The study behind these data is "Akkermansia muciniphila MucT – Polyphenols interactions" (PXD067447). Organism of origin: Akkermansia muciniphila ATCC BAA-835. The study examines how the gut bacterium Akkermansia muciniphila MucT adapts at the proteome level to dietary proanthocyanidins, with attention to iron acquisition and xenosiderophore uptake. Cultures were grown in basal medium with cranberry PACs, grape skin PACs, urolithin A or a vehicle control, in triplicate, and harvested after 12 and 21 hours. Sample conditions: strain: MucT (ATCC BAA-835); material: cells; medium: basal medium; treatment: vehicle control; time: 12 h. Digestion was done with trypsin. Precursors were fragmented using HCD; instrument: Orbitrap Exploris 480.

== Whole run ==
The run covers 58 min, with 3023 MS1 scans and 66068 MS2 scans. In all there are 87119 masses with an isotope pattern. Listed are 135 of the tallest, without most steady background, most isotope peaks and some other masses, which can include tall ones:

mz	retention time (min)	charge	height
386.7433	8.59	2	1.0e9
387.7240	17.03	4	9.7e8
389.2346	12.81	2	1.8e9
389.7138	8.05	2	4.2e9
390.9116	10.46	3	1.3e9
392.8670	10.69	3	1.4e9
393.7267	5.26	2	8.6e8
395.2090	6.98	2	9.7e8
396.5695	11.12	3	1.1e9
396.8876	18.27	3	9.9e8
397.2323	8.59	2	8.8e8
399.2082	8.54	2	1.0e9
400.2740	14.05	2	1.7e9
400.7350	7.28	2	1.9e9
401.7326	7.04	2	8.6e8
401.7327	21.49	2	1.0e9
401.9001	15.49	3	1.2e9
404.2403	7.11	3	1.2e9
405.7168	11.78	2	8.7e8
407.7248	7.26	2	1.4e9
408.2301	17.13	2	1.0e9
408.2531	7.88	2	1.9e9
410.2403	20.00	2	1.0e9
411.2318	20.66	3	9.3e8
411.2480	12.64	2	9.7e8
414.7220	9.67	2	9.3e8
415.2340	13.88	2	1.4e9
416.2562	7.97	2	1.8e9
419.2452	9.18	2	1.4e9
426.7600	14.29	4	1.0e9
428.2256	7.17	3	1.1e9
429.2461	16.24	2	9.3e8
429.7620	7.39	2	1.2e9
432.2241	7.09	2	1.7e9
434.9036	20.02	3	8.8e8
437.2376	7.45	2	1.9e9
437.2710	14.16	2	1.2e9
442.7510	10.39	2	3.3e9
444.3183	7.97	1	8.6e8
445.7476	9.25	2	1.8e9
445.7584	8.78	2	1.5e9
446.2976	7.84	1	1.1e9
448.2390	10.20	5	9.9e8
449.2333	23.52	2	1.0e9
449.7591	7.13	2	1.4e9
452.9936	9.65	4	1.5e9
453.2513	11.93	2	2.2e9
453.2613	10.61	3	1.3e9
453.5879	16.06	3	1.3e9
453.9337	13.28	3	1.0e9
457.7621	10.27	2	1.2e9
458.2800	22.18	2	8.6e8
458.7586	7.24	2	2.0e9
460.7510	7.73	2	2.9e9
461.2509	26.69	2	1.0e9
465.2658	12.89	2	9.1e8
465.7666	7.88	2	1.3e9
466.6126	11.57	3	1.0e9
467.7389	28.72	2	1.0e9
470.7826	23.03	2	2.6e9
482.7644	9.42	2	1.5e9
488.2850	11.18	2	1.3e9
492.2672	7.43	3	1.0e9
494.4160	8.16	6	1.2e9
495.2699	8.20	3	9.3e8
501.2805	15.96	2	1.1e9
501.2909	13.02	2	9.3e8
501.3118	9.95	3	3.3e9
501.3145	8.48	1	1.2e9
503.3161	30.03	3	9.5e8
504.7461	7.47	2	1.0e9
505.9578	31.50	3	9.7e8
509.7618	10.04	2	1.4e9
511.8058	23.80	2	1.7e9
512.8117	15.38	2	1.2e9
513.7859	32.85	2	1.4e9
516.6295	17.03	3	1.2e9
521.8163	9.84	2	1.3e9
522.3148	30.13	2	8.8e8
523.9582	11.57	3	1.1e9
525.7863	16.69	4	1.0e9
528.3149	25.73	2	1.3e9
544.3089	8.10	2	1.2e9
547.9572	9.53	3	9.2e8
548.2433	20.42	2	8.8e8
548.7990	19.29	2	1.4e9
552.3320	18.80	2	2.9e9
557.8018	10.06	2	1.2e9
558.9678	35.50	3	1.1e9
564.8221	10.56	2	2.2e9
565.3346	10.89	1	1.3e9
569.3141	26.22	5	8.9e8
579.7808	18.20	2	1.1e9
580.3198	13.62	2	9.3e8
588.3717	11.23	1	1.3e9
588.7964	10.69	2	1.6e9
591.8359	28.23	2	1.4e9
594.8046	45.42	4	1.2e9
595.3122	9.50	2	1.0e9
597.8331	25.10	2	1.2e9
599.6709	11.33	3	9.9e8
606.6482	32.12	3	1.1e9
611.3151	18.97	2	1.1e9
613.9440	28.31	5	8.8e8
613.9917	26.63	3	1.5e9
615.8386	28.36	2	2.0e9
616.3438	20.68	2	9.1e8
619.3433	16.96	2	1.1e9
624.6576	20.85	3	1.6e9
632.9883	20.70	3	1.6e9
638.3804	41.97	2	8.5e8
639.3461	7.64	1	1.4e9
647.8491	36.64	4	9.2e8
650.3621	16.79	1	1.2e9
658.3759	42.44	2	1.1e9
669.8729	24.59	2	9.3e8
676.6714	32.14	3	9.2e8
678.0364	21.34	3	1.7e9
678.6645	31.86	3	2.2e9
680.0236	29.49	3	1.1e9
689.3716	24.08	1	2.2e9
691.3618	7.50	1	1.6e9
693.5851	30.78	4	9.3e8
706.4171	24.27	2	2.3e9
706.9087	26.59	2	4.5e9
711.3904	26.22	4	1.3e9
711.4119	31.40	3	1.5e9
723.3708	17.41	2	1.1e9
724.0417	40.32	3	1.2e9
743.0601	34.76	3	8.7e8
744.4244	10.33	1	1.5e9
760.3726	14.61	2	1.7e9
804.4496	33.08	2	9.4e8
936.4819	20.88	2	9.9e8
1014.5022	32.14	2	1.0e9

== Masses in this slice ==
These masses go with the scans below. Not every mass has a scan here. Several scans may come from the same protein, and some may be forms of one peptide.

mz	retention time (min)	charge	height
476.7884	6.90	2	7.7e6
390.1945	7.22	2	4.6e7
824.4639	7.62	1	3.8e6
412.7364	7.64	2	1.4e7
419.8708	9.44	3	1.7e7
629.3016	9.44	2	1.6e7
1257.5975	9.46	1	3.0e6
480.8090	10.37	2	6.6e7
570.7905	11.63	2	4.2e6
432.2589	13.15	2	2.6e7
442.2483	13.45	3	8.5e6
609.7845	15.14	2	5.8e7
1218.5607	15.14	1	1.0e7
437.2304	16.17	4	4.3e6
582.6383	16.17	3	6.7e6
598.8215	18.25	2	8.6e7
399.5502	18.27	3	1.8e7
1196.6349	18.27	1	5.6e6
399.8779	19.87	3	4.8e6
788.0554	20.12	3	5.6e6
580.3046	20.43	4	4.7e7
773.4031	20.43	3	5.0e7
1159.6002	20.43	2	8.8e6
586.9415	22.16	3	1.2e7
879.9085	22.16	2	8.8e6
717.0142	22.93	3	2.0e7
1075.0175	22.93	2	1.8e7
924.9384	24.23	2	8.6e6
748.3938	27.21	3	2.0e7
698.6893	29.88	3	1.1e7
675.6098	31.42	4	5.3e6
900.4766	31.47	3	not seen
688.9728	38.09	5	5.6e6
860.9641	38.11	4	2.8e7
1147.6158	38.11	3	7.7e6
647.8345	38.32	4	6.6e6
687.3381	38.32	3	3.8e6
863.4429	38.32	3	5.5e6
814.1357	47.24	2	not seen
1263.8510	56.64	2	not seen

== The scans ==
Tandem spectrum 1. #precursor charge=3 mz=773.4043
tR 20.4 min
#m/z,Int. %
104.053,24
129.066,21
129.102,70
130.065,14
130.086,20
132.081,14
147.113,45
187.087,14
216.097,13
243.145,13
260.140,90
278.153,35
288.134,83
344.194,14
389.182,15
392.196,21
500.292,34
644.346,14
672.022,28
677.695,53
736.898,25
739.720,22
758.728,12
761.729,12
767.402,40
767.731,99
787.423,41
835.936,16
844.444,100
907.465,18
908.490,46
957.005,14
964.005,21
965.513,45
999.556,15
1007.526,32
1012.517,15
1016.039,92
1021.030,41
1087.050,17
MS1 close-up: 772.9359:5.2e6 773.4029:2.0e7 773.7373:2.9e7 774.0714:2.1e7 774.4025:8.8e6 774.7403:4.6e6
Matched peaks: 104.05 immonium M | 129.10 y1-H2O | 130.09 y1-NH3 | 147.11 y1 | 216.10 internal TN | 243.15 internal NK | 260.14 a2 | 278.15 y2 | 288.13 b2 | 344.19 internal TNK | 389.18 b3 | 392.20 y3 | 500.29 y9²⁺ | 677.70 y19³⁺ | 736.90 y14²⁺ | 739.72 y20³⁺ | 767.40 precursor-H2O³⁺ | 767.73 precursor-NH3³⁺ | 787.42 y15²⁺ | 835.94 y16-NH3²⁺ | 844.44 y16²⁺ | 907.47 b17²⁺ | 908.49 y17²⁺ | 957.01 y18-NH3²⁺ | 964.01 b18²⁺ | 965.51 y18²⁺ | 1007.53 y19-NH3²⁺ | 1012.52 b19-NH3²⁺ | 1016.04 y19²⁺ | 1021.03 b19²⁺
Plausible peptides: {"TWTNKNTGSTVEARPVALNMK": "99%"}
Source protein: Redoxin domain protein (Amuc_0378, B2UNA5)

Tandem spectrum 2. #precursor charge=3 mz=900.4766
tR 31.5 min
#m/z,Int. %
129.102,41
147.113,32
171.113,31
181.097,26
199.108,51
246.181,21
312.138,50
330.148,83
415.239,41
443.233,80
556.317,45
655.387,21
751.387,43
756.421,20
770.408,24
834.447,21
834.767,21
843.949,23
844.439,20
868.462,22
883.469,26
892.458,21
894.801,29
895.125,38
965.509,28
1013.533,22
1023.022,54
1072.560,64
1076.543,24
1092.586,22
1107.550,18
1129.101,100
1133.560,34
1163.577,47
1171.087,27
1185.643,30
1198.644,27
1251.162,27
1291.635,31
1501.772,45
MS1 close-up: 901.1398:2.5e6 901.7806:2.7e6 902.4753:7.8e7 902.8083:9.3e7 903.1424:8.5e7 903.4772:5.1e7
Matched peaks: 129.10 y1-H2O | 147.11 y1 | 171.11 a2 | 181.10 b2-H2O | 199.11 b2 | 246.18 y2 | 312.14 b3-H2O | 330.15 b3 | 415.24 a4 | 443.23 b4 | 556.32 b5 | 655.39 b6 | 751.39 y13²⁺ | 770.41 b7 | 834.45 y22³⁺ | 843.95 y15²⁺ | 892.46 y16-H2O²⁺ | 894.80 precursor-NH3³⁺ | 965.51 y17²⁺ | 1013.53 b9 | 1023.02 y18²⁺ | 1072.56 y19²⁺ | 1076.54 y9 | 1129.10 y20²⁺ | 1163.58 y10 | 1171.09 b21²⁺ | 1185.64 y21²⁺ | 1198.64 b11 | 1251.16 y22²⁺ | 1291.64 y11 | 1501.77 y13
Plausible peptides: {"PTMILVDKDGKPIQSSQNMEQLVK": "99%"}
Source protein: Redoxin domain protein (Amuc_0378, B2UNA5)

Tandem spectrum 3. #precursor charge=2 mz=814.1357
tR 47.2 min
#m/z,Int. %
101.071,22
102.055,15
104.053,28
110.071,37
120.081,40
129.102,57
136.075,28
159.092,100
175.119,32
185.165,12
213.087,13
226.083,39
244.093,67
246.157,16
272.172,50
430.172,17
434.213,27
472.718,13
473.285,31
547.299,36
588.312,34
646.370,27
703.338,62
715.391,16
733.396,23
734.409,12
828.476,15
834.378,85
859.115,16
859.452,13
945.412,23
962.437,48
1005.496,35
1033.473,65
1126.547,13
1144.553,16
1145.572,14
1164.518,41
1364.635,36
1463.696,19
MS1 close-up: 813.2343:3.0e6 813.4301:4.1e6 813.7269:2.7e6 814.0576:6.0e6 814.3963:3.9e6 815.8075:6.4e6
Matched peaks: -
Plausible peptides: not identified
Some peaks fit a peptide that may have been co-isolated: ENWPGAAHLVSIMAQMDDNIAR (3+, m/z 813.73): 175.12 y1 | 244.09 b2 | 246.16 y2 | 430.17 b3 | 473.29 y4 | 588.31 y5 | 703.34 y6 | 834.38 y7 | 962.44 y8 | 1033.47 y9 | 1164.52 y10 | 1364.64 y12 | 1463.70 y13

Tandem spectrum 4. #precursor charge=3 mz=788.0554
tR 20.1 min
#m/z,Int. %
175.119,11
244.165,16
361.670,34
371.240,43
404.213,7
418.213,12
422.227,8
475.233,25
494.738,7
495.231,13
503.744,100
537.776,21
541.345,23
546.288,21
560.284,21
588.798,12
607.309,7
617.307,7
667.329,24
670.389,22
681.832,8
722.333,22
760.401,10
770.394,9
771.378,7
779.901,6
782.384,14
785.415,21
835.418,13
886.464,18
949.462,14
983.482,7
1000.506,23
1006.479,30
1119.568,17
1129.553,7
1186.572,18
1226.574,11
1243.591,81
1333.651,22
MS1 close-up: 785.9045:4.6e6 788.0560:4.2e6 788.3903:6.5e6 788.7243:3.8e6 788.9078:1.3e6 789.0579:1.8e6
Matched peaks: 175.12 y1 | 361.67 b7²⁺ | 371.24 y3 | 404.21 b4-H2O | 418.21 b8²⁺ | 422.23 b4 | 475.23 b9²⁺ | 494.74 b10-H2O²⁺ | 495.23 b10-NH3²⁺ | 503.74 b10²⁺ | 541.35 y5 | 560.28 b11²⁺ | 588.80 b12²⁺ | 607.31 b6 | 617.31 b13²⁺ | 670.39 y6 | 681.83 b14²⁺ | 722.33 b7 | 782.38 precursor-NH3³⁺ | 785.42 y7 | 835.42 b8 | 886.46 y8 | 949.46 b9 | 983.48 y9-NH3 | 1000.51 y9 | 1006.48 b10 | 1119.57 b11 | 1129.55 y10 | 1186.57 y11 | 1226.57 y12-NH3 | 1243.59 y12
Plausible peptides: {"GRHAGQDLNGIGGENTDEGLPVR": "99%"}
Source protein: Peptidase M23 (Amuc_0253, B2UME7)

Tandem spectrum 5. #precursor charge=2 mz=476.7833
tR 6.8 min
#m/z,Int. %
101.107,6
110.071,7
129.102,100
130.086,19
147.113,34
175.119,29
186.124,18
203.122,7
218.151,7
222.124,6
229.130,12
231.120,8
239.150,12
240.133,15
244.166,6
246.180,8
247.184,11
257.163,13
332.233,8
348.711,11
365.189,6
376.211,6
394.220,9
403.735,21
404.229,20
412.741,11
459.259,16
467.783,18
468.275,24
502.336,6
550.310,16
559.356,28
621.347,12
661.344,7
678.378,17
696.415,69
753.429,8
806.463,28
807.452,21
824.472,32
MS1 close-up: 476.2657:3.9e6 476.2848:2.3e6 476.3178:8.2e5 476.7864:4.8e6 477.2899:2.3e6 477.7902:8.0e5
Matched peaks: 101.11 a1 | 110.07 immonium H | 129.10 y1-H2O | 130.09 y1-NH3 | 147.11 y1 | 244.17 y2 | 403.74 b8²⁺ | 404.23 y8-NH3²⁺ | 412.74 y8²⁺ | 467.78 precursor-H2O²⁺ | 468.28 precursor-NH3²⁺ | 550.31 y5-NH3 | 753.43 y7 | 806.46 b8 | 807.45 y8-NH3 | 824.47 y8
Plausible peptides: {"KAVSVHSPK": "98%"}
Source protein: HEAT repeat domain-containing protein (Amuc_0420, B2UNE6)

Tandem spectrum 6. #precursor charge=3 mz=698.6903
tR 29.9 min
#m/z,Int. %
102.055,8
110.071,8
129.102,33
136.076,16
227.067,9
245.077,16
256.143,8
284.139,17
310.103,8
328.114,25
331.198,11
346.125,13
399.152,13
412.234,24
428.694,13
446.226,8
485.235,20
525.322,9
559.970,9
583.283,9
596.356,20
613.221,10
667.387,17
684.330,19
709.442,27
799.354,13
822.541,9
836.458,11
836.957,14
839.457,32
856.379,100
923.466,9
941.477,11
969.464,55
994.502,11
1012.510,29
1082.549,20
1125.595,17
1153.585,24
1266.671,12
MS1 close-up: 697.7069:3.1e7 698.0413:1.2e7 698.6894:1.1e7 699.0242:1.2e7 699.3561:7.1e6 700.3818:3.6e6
Matched peaks: 102.06 a1 | 110.07 immonium H | 129.10 y1-H2O | 227.07 b2-H2O | 245.08 b2 | 256.14 internal PW-CO | 284.14 internal PW | 328.11 b3-H2O | 331.20 y3 | 346.13 b3 | 399.15 b4-H2O | 412.23 internal PWK | 428.69 y8²⁺ | 446.23 y4 | 485.24 y9²⁺ | 525.32 internal PWKI | 583.28 y5 | 596.36 internal PWKIA | 684.33 y6 | 709.44 internal PWKIAI | 799.35 y7 | 839.46 y15²⁺ | 856.38 y8 | 923.47 b8-H2O | 941.48 b8 | 969.46 y9 | 994.50 b9-H2O | 1012.51 b9 | 1082.55 y10 | 1125.60 b10 | 1153.59 y11 | 1266.67 y12
Plausible peptides: {"EDTAPWKIAIIGDTHDSPK": "99%"}
Source protein: Metallophosphoesterase (Amuc_0149, B2ULU9)

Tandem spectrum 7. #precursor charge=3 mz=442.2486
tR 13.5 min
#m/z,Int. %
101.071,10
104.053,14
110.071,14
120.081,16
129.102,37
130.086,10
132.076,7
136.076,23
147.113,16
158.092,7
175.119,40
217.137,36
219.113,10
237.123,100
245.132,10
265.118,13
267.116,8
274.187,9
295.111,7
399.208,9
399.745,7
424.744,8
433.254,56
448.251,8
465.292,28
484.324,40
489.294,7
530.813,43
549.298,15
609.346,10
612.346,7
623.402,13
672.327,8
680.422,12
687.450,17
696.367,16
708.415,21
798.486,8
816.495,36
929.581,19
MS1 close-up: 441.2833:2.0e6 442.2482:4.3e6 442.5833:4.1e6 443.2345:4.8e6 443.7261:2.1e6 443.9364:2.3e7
Matched peaks: 104.05 immonium M | 129.10 y1-H2O | 130.09 y1-NH3 | 136.08 immonium Y | 147.11 y1 | 217.14 internal ML-CO | 237.12 a2 | 245.13 internal ML | 265.12 b2 | 267.12 internal YM-CO | 295.11 internal YM | 399.75 y7-H2O²⁺ | 465.29 y8²⁺ | 530.81 y9²⁺ | 612.35 y10²⁺ | 687.45 y6 | 798.49 y7-H2O | 816.50 y7 | 929.58 y8
Plausible peptides: {"TYMLENGKLKK": "99%"}
Source protein: Redoxin domain protein (Amuc_0378, B2UNA5)

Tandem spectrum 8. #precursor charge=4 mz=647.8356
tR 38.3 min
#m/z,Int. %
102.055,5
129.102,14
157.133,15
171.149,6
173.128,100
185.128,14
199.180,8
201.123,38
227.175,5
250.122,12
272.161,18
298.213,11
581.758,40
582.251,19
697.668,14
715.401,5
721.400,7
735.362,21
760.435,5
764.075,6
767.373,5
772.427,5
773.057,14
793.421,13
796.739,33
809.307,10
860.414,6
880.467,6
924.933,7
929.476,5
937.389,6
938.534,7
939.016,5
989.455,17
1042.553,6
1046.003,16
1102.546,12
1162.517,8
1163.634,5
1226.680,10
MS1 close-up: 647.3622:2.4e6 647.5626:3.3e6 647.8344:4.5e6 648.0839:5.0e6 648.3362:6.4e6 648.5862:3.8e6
Matched peaks: 102.06 immonium E | 129.10 y1-H2O | 157.13 internal LA-CO | 173.13 a2 | 185.13 internal LA | 199.18 internal LL-CO | 201.12 b2 | 227.18 internal LL | 250.12 y2 | 272.16 b3 | 298.21 internal LAL | 581.76 y9²⁺ | 697.67 y16³⁺ | 735.36 y17³⁺ | 767.37 y12²⁺ | 773.06 y18³⁺ | 796.74 y19³⁺ | 809.31 y6 | 860.41 y13²⁺ | 924.93 y14²⁺ | 989.46 y15²⁺ | 1046.00 y16²⁺ | 1102.55 y17²⁺ | 1162.52 y9
Plausible peptides: {"SLALLLEEWKKDPQKWEDECK": "99%"}
Source protein: HEAT repeat domain-containing protein (Amuc_0420, B2UNE6)

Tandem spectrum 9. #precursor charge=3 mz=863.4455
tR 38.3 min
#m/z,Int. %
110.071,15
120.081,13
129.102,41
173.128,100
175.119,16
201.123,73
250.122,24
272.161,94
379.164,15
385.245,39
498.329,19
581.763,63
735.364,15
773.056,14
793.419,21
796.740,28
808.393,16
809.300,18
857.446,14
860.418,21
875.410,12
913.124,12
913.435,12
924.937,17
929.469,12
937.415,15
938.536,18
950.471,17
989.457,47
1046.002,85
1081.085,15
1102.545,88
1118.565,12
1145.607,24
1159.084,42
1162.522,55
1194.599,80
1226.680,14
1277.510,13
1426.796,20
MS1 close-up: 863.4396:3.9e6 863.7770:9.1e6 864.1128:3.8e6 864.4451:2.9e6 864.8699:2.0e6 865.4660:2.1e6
Same neutral mass as scan 8, at another charge and at about the same time. The peaks in common include scan 8's y9²⁺, y13²⁺, y14²⁺, y15²⁺, y16²⁺, y17²⁺, y18³⁺ and y19³⁺.
Matched peaks: 129.10 y1-H2O | 173.13 a2 | 201.12 b2 | 250.12 y2 | 272.16 b3 | 379.16 y3 | 385.25 b4 | 498.33 b5 | 581.76 y9²⁺ | 773.06 y18³⁺ | 796.74 y19³⁺ | 857.45 precursor-H2O³⁺ | 860.42 y13²⁺ | 924.94 y14²⁺ | 937.42 y7 | 989.46 y15²⁺ | 1046.00 y16²⁺ | 1102.55 y17²⁺ | 1159.08 y18²⁺ | 1162.52 y9 | 1194.60 y19²⁺ | 1426.80 b12
Plausible peptides: {"SLALLLEEWKKDPQKWEDECK": "99%"}
Source protein: HEAT repeat domain-containing protein (Amuc_0420, B2UNE6)

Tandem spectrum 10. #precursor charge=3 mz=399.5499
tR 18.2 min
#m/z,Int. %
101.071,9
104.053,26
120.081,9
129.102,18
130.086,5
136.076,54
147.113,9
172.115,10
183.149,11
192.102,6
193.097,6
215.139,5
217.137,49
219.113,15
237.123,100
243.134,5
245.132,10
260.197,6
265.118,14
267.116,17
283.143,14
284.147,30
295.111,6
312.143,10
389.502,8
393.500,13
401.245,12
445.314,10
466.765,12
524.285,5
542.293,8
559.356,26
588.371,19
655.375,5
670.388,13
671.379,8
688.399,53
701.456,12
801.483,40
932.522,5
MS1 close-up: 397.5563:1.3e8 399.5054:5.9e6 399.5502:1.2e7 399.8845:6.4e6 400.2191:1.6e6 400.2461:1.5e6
Compared with scan 7, this peptide measures about 128.10 Da lighter. Shared peaks include scan 7's b2 and y1. Shifted by that mass, divided by the ion's charge: scan 7's y6 to 559.36 (y5 here), y7 to 688.40 (y6 here), y8 to 801.48 (y7 here), y8²⁺ to 401.25 (y7²⁺ here), y9²⁺ to 466.77 (y8²⁺ here).
Matched peaks: 104.05 immonium M | 129.10 y1-H2O | 130.09 y1-NH3 | 136.08 immonium Y | 147.11 y1 | 215.14 internal LE-CO | 217.14 internal ML-CO | 237.12 a2 | 243.13 internal LE | 245.13 internal ML | 260.20 y2 | 265.12 b2 | 267.12 internal YM-CO | 295.11 internal YM | 401.25 y7²⁺ | 445.31 y4 | 466.77 y8²⁺ | 559.36 y5 | 670.39 y6-H2O | 688.40 y6 | 801.48 y7 | 932.52 y8
Plausible peptides: {"TYMLENGKLK": "99%"}
Source protein: Redoxin domain protein (Amuc_0378, B2UNA5)

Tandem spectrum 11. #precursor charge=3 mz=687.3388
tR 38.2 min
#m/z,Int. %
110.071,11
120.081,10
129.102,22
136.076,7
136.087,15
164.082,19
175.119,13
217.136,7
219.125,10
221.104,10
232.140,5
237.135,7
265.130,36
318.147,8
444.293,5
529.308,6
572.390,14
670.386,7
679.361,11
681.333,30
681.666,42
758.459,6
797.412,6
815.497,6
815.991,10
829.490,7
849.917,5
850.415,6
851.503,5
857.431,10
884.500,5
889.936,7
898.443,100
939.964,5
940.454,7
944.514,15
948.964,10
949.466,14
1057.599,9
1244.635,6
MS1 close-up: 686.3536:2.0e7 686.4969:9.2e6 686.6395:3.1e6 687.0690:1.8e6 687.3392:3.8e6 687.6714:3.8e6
Matched peaks: -
Plausible peptides: unidentified

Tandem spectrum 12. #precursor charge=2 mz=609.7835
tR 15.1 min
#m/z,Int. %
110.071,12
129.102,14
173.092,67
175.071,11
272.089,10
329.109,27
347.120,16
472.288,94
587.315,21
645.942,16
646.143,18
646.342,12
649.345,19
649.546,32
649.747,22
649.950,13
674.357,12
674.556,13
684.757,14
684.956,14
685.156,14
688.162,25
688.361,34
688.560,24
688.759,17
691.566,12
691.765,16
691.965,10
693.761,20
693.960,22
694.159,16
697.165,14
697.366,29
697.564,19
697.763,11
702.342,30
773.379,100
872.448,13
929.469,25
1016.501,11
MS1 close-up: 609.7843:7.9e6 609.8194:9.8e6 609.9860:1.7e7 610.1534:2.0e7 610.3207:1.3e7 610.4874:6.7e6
Matched peaks: 175.07 a2 | 272.09 b3-H2O | 329.11 b4-H2O | 347.12 b4 | 472.29 y4 | 587.32 y5 | 702.34 y6 | 773.38 y7 | 872.45 y8 | 929.47 y9 | 1016.50 y10
Plausible peptides: {"DSSGVADDPSLR": "99%"}
Source protein: Redoxin domain protein (Amuc_0378, B2UNA5)

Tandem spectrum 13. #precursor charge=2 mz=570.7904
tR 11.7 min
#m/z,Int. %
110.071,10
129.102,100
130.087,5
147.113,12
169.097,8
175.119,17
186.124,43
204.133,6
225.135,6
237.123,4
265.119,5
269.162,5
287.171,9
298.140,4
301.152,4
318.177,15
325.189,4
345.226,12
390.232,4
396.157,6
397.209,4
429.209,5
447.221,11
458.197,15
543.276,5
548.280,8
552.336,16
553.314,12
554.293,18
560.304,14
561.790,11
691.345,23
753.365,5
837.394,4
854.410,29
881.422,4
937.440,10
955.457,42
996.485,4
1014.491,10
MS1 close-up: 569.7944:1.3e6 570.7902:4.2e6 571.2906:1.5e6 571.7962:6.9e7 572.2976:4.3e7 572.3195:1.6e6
Matched peaks: 129.10 y1-H2O | 130.09 y1-NH3 | 147.11 y1 | 169.10 b2-NH3 | 186.12 b2 | 204.13 y2 | 237.12 internal TY-CO | 265.12 internal TY | 269.16 b3-H2O | 287.17 b3 | 301.15 y3-NH3 | 318.18 y3 | 396.16 internal TYM | 429.21 y4-H2O | 447.22 y4 | 543.28 y5-NH3 | 560.30 y5 | 561.79 precursor-H2O²⁺ | 691.35 y6 | 854.41 y7 | 937.44 b8 | 955.46 y8
Plausible peptides: {"GKTYMLENGK": "99%"}
Source protein: Redoxin domain protein (Amuc_0378, B2UNA5)

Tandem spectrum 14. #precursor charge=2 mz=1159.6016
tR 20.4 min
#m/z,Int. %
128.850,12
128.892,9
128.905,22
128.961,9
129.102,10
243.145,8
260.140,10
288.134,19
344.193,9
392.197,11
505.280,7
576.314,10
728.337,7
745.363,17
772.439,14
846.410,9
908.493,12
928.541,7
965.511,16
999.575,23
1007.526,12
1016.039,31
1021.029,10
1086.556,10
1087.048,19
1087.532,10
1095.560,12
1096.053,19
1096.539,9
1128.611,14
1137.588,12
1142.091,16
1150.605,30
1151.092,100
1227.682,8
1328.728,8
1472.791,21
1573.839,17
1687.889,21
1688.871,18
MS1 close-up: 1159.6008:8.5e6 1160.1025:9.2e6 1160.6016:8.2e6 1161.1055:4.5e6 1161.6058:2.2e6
Same neutral mass as scan 1, in a different charge state and at about the same time. Recurring here: scan 1's b2, b19²⁺, y3, y17²⁺, y18²⁺ and y19²⁺.
Matched peaks: 129.10 y1-H2O | 243.15 internal NK | 260.14 a2 | 288.13 b2 | 344.19 internal TNK | 392.20 y3 | 505.28 y4 | 576.31 y5 | 728.34 b6-NH3 | 745.36 b6 | 772.44 y7 | 846.41 b7 | 908.49 y17²⁺ | 928.54 y8 | 965.51 y18²⁺ | 999.58 y9 | 1007.53 y19-NH3²⁺ | 1016.04 y19²⁺ | 1021.03 b19²⁺ | 1086.56 b20²⁺ | 1087.05 b20²⁺ iso1 | 1128.61 y10 | 1150.61 precursor-H2O²⁺ | 1151.09 precursor-NH3²⁺ | 1227.68 y11 | 1328.73 y12 | 1472.79 y14 | 1573.84 y15 | 1687.89 y16
Plausible peptides: {"TWTNKNTGSTVEARPVALNMK": "99%"}
Source protein: Redoxin domain protein (Amuc_0378, B2UNA5)

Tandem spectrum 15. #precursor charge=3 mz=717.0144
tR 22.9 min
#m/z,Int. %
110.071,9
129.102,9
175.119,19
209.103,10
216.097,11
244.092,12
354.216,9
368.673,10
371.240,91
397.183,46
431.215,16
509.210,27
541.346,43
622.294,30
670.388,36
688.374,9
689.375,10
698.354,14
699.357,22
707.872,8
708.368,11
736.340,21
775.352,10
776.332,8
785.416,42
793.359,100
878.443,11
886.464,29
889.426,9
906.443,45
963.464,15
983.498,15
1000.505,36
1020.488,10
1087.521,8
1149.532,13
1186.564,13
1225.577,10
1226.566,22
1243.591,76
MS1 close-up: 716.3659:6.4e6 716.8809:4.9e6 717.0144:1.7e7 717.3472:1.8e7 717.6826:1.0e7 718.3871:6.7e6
Relative to scan 4, this peptide measures about 213.12 Da lighter. Recurring here: scan 4's y3, y5, y6, y7, y8, y9, y11 and y12. Moved by the same mass, divided by the ion's charge: that scan's b4 to 209.10 (b2 here), b7 to 509.21 (b5 here), b8 to 622.29 (b6 here), b9 to 736.34 (b7 here), b9²⁺ to 368.67 (b7²⁺ here).
Matched peaks: 110.07 immonium H | 175.12 y1 | 209.10 b2 | 216.10 internal NT | 244.09 internal QD | 354.22 y3-NH3 | 368.67 b7²⁺ | 371.24 y3 | 397.18 b8²⁺ | 509.21 b5 | 541.35 y5 | 622.29 b6 | 670.39 y6 | 736.34 b7 | 775.35 b8-H2O | 776.33 b8-NH3 | 785.42 y7 | 793.36 b8 | 878.44 a9 | 886.46 y8 | 906.44 b9 | 963.46 b10 | 1000.51 y9 | 1020.49 b11 | 1149.53 b12 | 1186.56 y11 | 1225.58 y12-H2O | 1226.57 y12-NH3 | 1243.59 y12
Plausible peptides: {"HAGQDLNGIGGENTDEGLPVR": "99%"}
Source protein: Peptidase M23 (Amuc_0253, B2UME7)

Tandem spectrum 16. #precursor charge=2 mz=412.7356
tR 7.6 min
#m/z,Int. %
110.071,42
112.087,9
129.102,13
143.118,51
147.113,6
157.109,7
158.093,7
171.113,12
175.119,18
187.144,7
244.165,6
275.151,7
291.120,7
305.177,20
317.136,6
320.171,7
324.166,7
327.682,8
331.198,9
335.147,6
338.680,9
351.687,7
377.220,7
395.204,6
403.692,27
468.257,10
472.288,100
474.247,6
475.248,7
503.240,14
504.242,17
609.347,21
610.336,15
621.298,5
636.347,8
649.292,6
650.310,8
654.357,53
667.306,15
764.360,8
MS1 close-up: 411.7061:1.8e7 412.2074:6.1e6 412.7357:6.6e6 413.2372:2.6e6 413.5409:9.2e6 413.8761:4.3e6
Matched peaks: 110.07 immonium H | 129.10 y1-H2O | 143.12 a2 | 147.11 y1 | 171.11 b2 | 244.17 y2 | 324.17 internal SVH | 327.68 y6²⁺ | 331.20 y3 | 377.22 y7²⁺ | 468.26 y4 | 636.35 y6-H2O | 654.36 y6
Plausible peptides: {"AVSVHSPK": "99%"}
Source protein: HEAT repeat domain-containing protein (Amuc_0420, B2UNE6)

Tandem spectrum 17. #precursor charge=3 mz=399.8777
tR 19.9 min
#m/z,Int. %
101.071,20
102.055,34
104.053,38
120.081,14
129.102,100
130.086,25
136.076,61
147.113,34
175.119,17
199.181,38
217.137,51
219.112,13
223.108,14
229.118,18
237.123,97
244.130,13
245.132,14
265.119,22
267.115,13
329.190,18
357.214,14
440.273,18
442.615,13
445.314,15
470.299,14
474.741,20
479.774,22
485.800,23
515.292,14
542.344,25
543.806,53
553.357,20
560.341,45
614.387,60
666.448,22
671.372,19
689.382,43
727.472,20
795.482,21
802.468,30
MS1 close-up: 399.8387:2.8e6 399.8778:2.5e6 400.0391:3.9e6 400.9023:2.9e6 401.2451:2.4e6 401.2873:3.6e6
Relative to scan 10, the neutral mass is about 0.98 Da heavier. The peaks in common include that scan's b2, y1 and y4. Shifted by that mass: that scan's y5 to 560.34, y6 to 689.38, y7 to 802.47.
Matched peaks: 102.06 immonium E | 104.05 immonium M | 129.10 y1-H2O | 130.09 y1-NH3 | 136.08 immonium Y | 147.11 y1 | 237.12 a2 | 265.12 b2 | 445.31 y4 | 560.34 y5 | 671.37 y6-H2O | 689.38 y6 | 802.47 y7
Plausible peptides: {"TYMLEN(+0.98)GKLK": "99%"}
Source protein: Redoxin domain protein (Amuc_0378, B2UNA5)

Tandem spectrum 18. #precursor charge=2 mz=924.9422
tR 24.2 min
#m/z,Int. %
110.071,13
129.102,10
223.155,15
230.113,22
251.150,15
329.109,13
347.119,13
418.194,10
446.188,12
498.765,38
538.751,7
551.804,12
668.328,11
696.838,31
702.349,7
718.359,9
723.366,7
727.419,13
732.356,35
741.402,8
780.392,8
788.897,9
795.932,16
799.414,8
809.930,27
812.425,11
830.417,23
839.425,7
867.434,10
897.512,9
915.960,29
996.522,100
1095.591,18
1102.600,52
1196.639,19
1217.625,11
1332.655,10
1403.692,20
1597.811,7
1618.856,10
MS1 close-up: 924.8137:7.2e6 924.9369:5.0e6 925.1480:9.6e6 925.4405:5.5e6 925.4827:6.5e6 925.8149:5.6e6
Compared with scan 12, this peptide measures about 630.32 Da heavier. Recurring here: scan 12's b4. Moved by the same mass: that scan's y4 to 1102.60 (y9 here), y5 to 1217.63 (y10 here), y6 to 1332.66 (y11 here), y7 to 1403.69 (y12 here).
Matched peaks: 129.10 y1-H2O | 329.11 b4-H2O | 347.12 b4 | 418.19 a5 | 446.19 b5 | 551.80 y9²⁺ | 702.35 y12²⁺ | 741.40 internal PSLRTW | 780.39 y14²⁺ | 867.43 y16²⁺ | 1102.60 y9 | 1217.63 y10 | 1332.66 y11 | 1403.69 y12
Plausible peptides: {"DSSGVADDPSLRTWTNK": "90%"}
Source protein: Redoxin domain protein (Amuc_0378, B2UNA5)

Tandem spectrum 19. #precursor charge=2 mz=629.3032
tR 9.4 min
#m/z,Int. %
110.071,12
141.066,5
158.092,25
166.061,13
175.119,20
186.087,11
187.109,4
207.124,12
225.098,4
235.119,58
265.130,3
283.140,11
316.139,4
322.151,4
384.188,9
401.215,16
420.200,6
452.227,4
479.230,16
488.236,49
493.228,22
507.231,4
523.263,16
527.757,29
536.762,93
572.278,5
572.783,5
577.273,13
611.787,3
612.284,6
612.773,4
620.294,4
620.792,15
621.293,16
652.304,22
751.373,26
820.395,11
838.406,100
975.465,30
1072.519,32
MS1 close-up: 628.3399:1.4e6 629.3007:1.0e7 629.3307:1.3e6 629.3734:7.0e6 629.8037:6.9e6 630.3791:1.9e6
Matched peaks: 110.07 immonium H | 158.09 a2 | 175.12 y1 | 186.09 b2 | 187.11 internal SV | 207.12 internal PH-CO | 225.10 internal HS | 235.12 internal PH | 265.13 b3-H2O | 283.14 b3 | 322.15 internal PHS | 420.20 b4 | 452.23 y3 | 479.23 y8-H2O²⁺ | 488.24 y8²⁺ | 507.23 b5 | 523.26 y4 | 527.76 y9-H2O²⁺ | 536.76 y9²⁺ | 572.28 y10²⁺ | 572.78 y10²⁺ iso1 | 620.29 precursor-H2O²⁺ | 620.79 precursor-NH3²⁺ | 621.29 precursor-NH3²⁺ iso1 | 652.30 y5 | 751.37 y6 | 820.40 y7-H2O | 838.41 y7 | 975.47 y8 | 1072.52 y9
Plausible peptides: {"NAPHSVEAYNR": "99%"}
Source protein: Redoxin domain protein (Amuc_0378, B2UNA5)

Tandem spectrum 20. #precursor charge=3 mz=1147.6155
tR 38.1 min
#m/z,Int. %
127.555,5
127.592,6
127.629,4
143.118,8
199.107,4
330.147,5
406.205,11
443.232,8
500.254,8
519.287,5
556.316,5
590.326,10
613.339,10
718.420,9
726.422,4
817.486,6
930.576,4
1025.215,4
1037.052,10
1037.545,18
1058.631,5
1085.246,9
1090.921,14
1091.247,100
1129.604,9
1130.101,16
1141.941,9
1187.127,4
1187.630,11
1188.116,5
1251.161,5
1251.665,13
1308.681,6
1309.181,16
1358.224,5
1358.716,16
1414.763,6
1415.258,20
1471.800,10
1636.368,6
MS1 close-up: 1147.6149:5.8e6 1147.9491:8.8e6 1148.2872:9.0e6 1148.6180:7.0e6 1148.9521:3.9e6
Matched peaks: 143.12 a2 | 330.15 internal PTM | 406.21 y4 | 443.23 internal IPTM | 500.25 b5 | 519.29 y5 | 556.32 internal PTMIL | 590.33 y6 | 613.34 b6 | 718.42 y7 | 726.42 b7 | 817.49 y8 | 930.58 y9 | 1037.05 y19²⁺ | 1037.55 y19²⁺ iso1 | 1058.63 y10 | 1129.60 y21²⁺ | 1130.10 y21²⁺ iso1 | 1141.94 precursor-NH3³⁺ | 1187.13 y22²⁺ | 1251.16 y23²⁺ | 1251.67 y23²⁺ iso1 | 1308.68 y24²⁺ | 1309.18 y24²⁺ iso1 | 1358.22 y25²⁺ | 1414.76 y26²⁺ | 1415.26 y26²⁺ iso1
Plausible peptides: {"GIPTMILVDKDGKPIQSSQNMEQLVKAIGSSR": "90%"}
Source protein: Redoxin domain protein (Amuc_0378, B2UNA5)

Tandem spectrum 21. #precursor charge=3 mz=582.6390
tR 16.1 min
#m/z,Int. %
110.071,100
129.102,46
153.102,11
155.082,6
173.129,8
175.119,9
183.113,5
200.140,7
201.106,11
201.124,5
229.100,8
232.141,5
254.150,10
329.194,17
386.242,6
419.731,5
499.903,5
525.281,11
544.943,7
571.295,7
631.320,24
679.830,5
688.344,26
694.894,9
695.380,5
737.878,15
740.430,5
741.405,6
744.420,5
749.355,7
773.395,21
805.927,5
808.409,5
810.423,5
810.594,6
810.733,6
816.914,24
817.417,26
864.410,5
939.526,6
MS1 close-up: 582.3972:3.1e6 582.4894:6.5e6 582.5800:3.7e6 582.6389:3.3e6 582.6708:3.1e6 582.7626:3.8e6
Matched peaks: 173.13 a2 | 175.12 y1 | 183.11 b2-H2O | 201.12 b2 | 254.15 b3-H2O | 525.28 y9²⁺ | 544.94 y15³⁺ | 631.32 y11²⁺ | 679.83 y12-NH3²⁺ | 688.34 y12²⁺ | 737.88 y13²⁺ | 773.40 y14²⁺ | 816.91 y15²⁺ | 817.42 y15²⁺ iso1
Plausible peptides: {"LSAVNPDKMRGEVSSR": "90%"}
Source protein: HEAT repeat domain-containing protein (Amuc_0420, B2UNE6)

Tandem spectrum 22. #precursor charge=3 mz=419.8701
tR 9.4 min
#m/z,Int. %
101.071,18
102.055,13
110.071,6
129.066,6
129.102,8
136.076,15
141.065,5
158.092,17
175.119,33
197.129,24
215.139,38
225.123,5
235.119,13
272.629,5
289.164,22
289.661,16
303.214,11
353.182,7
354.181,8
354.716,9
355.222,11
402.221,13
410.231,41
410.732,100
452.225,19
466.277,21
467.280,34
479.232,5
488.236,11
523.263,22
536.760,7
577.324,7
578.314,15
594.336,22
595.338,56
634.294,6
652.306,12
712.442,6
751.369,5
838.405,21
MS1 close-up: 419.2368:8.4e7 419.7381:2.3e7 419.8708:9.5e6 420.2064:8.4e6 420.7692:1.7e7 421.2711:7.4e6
The same neutral mass as scan 19, in a different charge state and at about the same time. Shared peaks include scan 19's y1, y3, y4, y5, y6, y7, y8²⁺ and y9²⁺.
Matched peaks: 102.06 immonium E | 110.07 immonium H | 136.08 immonium Y | 158.09 a2 | 175.12 y1 | 289.16 y2 | 452.23 y3 | 479.23 y8-H2O²⁺ | 488.24 y8²⁺ | 523.26 y4 | 536.76 y9²⁺ | 634.29 y5-H2O | 652.31 y5 | 751.37 y6 | 838.41 y7
Plausible peptides: {"NAPHSVEAYNR": "99%"}
Source protein: Redoxin domain protein (Amuc_0378, B2UNA5)

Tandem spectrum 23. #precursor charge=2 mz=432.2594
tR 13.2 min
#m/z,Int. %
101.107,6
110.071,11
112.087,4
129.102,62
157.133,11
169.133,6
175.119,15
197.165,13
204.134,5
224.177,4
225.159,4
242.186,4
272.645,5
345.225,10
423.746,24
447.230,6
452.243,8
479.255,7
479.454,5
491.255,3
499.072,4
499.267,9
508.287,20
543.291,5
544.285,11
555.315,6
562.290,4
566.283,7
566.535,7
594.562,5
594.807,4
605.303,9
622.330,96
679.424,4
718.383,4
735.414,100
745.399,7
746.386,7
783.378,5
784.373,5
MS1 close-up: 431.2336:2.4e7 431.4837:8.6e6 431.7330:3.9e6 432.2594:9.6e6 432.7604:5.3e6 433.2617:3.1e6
Matched peaks: 101.11 a1 | 112.09 immonium R-NH3 | 175.12 y1 | 224.18 b2-H2O | 225.16 b2-NH3 | 242.19 b2 | 345.23 y3 | 423.75 precursor-NH3²⁺ | 491.26 y4-NH3 | 508.29 y4 | 605.30 y5-NH3 | 622.33 y5 | 718.38 y6-NH3 | 735.41 y6
Plausible peptides: {"KLNYGIR": "99%"}
Source protein: Metallophosphoesterase (Amuc_0149, B2ULU9)

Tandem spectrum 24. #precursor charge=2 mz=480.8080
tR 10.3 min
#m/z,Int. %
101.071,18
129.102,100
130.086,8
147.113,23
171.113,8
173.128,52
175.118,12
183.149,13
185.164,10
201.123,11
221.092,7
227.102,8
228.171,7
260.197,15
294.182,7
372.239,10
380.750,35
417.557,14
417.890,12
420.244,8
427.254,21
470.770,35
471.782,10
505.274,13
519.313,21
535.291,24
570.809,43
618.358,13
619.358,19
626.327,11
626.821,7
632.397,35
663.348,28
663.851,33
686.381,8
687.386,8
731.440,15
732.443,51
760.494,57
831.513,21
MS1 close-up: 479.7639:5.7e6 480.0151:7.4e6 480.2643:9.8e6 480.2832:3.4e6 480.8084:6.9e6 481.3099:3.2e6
Matched peaks: 129.10 y1-H2O | 130.09 y1-NH3 | 147.11 y1 | 173.13 a2 | 201.12 b2 | 372.24 b7²⁺ | 380.75 y7²⁺ | 420.24 y4 | 519.31 y5 | 632.40 y6 | 760.49 y7
Plausible peptides: {"TVKLVTTAK": "99%"}
Source protein: Redoxin domain protein (Amuc_0378, B2UNA5)

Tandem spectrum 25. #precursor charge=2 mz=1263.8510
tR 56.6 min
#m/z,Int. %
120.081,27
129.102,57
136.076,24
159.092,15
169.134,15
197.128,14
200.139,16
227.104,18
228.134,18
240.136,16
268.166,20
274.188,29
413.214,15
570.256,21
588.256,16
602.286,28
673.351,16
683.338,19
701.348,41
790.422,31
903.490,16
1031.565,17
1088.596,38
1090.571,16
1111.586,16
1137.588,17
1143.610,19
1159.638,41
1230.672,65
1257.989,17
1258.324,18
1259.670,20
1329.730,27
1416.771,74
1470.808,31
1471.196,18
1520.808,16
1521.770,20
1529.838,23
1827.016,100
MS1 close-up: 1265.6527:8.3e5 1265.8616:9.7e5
Matched peaks: -
Plausible peptides: no peptide assigned

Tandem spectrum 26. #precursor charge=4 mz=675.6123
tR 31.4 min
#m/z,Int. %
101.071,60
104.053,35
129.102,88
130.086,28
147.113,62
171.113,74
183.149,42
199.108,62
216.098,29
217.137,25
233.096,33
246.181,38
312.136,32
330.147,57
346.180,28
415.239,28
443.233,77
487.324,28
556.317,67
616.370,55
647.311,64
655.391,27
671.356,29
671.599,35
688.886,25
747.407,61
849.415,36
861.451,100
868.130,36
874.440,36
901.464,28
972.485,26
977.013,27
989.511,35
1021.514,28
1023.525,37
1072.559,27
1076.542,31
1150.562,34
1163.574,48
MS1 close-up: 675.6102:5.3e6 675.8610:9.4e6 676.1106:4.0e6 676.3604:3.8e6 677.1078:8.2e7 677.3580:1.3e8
Same neutral mass as scan 2, at another charge and at about the same time. The peaks in common include that scan's b4, b5, b6, y1, y2, y9, y10 and y19²⁺.
Matched peaks: 101.07 immonium Q | 104.05 immonium M | 129.10 y1-H2O | 130.09 y1-NH3 | 147.11 y1 | 171.11 a2 | 199.11 b2 | 216.10 internal QS | 233.10 internal TM | 246.18 y2 | 312.14 b3-H2O | 330.15 b3 | 346.18 internal TMI | 415.24 a4 | 443.23 b4 | 487.32 y4 | 556.32 b5 | 616.37 y5 | 655.39 b6 | 671.36 precursor-NH3⁴⁺ | 747.41 y6 | 861.45 y7 | 868.13 y23³⁺ | 901.46 y16²⁺ | 972.49 y8-NH3 | 977.01 b18²⁺ | 989.51 y8 | 1072.56 y19²⁺ | 1076.54 y9 | 1163.57 y10
Plausible peptides: {"PTMILVDKDGKPIQSSQNMEQLVK": "99%"}
Source protein: Redoxin domain protein (Amuc_0378, B2UNA5)

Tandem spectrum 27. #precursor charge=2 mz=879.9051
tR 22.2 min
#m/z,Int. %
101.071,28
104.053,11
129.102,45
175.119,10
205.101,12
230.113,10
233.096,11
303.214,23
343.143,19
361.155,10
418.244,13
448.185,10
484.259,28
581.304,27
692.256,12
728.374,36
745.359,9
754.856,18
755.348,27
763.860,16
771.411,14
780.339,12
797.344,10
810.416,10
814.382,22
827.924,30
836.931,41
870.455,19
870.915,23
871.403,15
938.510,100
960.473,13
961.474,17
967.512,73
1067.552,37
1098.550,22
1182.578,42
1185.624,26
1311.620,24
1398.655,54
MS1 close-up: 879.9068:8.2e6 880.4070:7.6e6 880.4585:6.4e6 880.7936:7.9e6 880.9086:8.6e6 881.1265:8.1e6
Matched peaks: 101.07 immonium Q | 104.05 immonium M | 129.10 y1-H2O | 205.10 a2 | 230.11 internal TQ | 233.10 b2 | 303.21 y2 | 343.14 b3-H2O | 361.16 b3 | 418.24 y3 | 448.19 b4 | 581.30 y4 | 692.26 b6 | 728.37 y5 | 754.86 y12-H2O²⁺ | 755.35 y12-NH3²⁺ | 763.86 y12²⁺ | 814.38 y13²⁺ | 938.51 y7 | 1067.55 y8 | 1182.58 y9 | 1311.62 y10 | 1398.66 y11
Plausible peptides: {"MTQSEDEPIFYDRK": "99%"}
Source protein: HEAT repeat domain-containing protein (Amuc_0420, B2UNE6)
Looks chimeric with: SLAERVQESGKPMKMPPLNAYHR (3+, m/z 880.46): 175.12 y1 | 870.46 y7 | 967.51 y8 | 1098.55 y9 | 1185.62 b11

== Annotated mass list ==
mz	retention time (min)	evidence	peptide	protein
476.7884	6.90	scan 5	KAVSVHSPK	HEAT repeat domain-containing protein (B2UNE6)
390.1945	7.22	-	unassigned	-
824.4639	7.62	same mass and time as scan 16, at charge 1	AVSVHSPK	HEAT repeat domain-containing protein (B2UNE6)
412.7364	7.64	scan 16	AVSVHSPK	HEAT repeat domain-containing protein (B2UNE6)
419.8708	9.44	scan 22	NAPHSVEAYNR	Redoxin domain protein (B2UNA5)
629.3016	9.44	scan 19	NAPHSVEAYNR	Redoxin domain protein (B2UNA5)
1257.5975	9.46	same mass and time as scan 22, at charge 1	NAPHSVEAYNR	Redoxin domain protein (B2UNA5)
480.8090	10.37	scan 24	TVKLVTTAK	Redoxin domain protein (B2UNA5)
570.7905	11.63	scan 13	GKTYMLENGK	Redoxin domain protein (B2UNA5)
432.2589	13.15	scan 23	KLNYGIR	Metallophosphoesterase (B2ULU9)
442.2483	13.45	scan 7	TYMLENGKLKK	Redoxin domain protein (B2UNA5)
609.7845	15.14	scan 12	DSSGVADDPSLR	Redoxin domain protein (B2UNA5)
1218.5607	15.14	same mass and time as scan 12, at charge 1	DSSGVADDPSLR	Redoxin domain protein (B2UNA5)
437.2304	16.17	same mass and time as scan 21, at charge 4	LSAVNPDKMRGEVSSR	HEAT repeat domain-containing protein (B2UNE6)
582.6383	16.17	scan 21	LSAVNPDKMRGEVSSR	HEAT repeat domain-containing protein (B2UNE6)
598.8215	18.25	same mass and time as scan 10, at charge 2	TYMLENGKLK	Redoxin domain protein (B2UNA5)
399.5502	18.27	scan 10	TYMLENGKLK	Redoxin domain protein (B2UNA5)
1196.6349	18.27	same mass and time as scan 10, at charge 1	TYMLENGKLK	Redoxin domain protein (B2UNA5)
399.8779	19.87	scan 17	TYMLEN(+0.98)GKLK	Redoxin domain protein (B2UNA5)
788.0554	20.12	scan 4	GRHAGQDLNGIGGENTDEGLPVR	Peptidase M23 (B2UME7)
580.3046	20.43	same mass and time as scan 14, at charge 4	TWTNKNTGSTVEARPVALNMK	Redoxin domain protein (B2UNA5)
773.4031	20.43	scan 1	TWTNKNTGSTVEARPVALNMK	Redoxin domain protein (B2UNA5)
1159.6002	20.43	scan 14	TWTNKNTGSTVEARPVALNMK	Redoxin domain protein (B2UNA5)
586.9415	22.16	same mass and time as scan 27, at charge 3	MTQSEDEPIFYDRK	HEAT repeat domain-containing protein (B2UNE6)
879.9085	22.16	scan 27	MTQSEDEPIFYDRK	HEAT repeat domain-containing protein (B2UNE6)
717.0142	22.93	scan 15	HAGQDLNGIGGENTDEGLPVR	Peptidase M23 (B2UME7)
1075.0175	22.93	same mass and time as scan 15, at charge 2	HAGQDLNGIGGENTDEGLPVR	Peptidase M23 (B2UME7)
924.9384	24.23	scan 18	DSSGVADDPSLRTWTNK	Redoxin domain protein (B2UNA5)
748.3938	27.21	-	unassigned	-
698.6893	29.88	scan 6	EDTAPWKIAIIGDTHDSPK	Metallophosphoesterase (B2ULU9)
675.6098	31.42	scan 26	PTMILVDKDGKPIQSSQNMEQLVK	Redoxin domain protein (B2UNA5)
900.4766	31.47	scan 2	PTMILVDKDGKPIQSSQNMEQLVK	Redoxin domain protein (B2UNA5)
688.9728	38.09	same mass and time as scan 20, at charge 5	GIPTMILVDKDGKPIQSSQNMEQLVKAIGSSR	Redoxin domain protein (B2UNA5)
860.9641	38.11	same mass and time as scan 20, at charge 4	GIPTMILVDKDGKPIQSSQNMEQLVKAIGSSR	Redoxin domain protein (B2UNA5)
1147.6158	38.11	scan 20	GIPTMILVDKDGKPIQSSQNMEQLVKAIGSSR	Redoxin domain protein (B2UNA5)
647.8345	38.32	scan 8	SLALLLEEWKKDPQKWEDECK	HEAT repeat domain-containing protein (B2UNE6)
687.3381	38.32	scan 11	unassigned	-
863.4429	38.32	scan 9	SLALLLEEWKKDPQKWEDECK	HEAT repeat domain-containing protein (B2UNE6)
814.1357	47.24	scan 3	unassigned	-
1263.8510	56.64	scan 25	unassigned	-

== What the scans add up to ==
- Scans 1, 2, 7, 10, 12, 13, 14, 17, 18, 19, 20, 22, 24 and 26: 10 peptides of Redoxin domain protein (Amuc_0378, B2UNA5). These scans cover residues 10-51, 97-109, 134-144 and 196-227 of its 230 residues.
- Scans 4 and 15: 2 peptides of Peptidase M23 (Amuc_0253, B2UME7). These scans cover residues 104-126 of its 289 residues.
- Scans 5, 8, 9, 16, 21 and 27: 5 peptides of HEAT repeat domain-containing protein (Amuc_0420, B2UNE6). These scans cover residues 29-37, 223-236, 324-339 and 407-427 of its 505 residues.
- Scans 6 and 23: 2 peptides of Metallophosphoesterase (Amuc_0149, B2ULU9). These scans cover residues 18-36 and 135-141 of its 327 residues.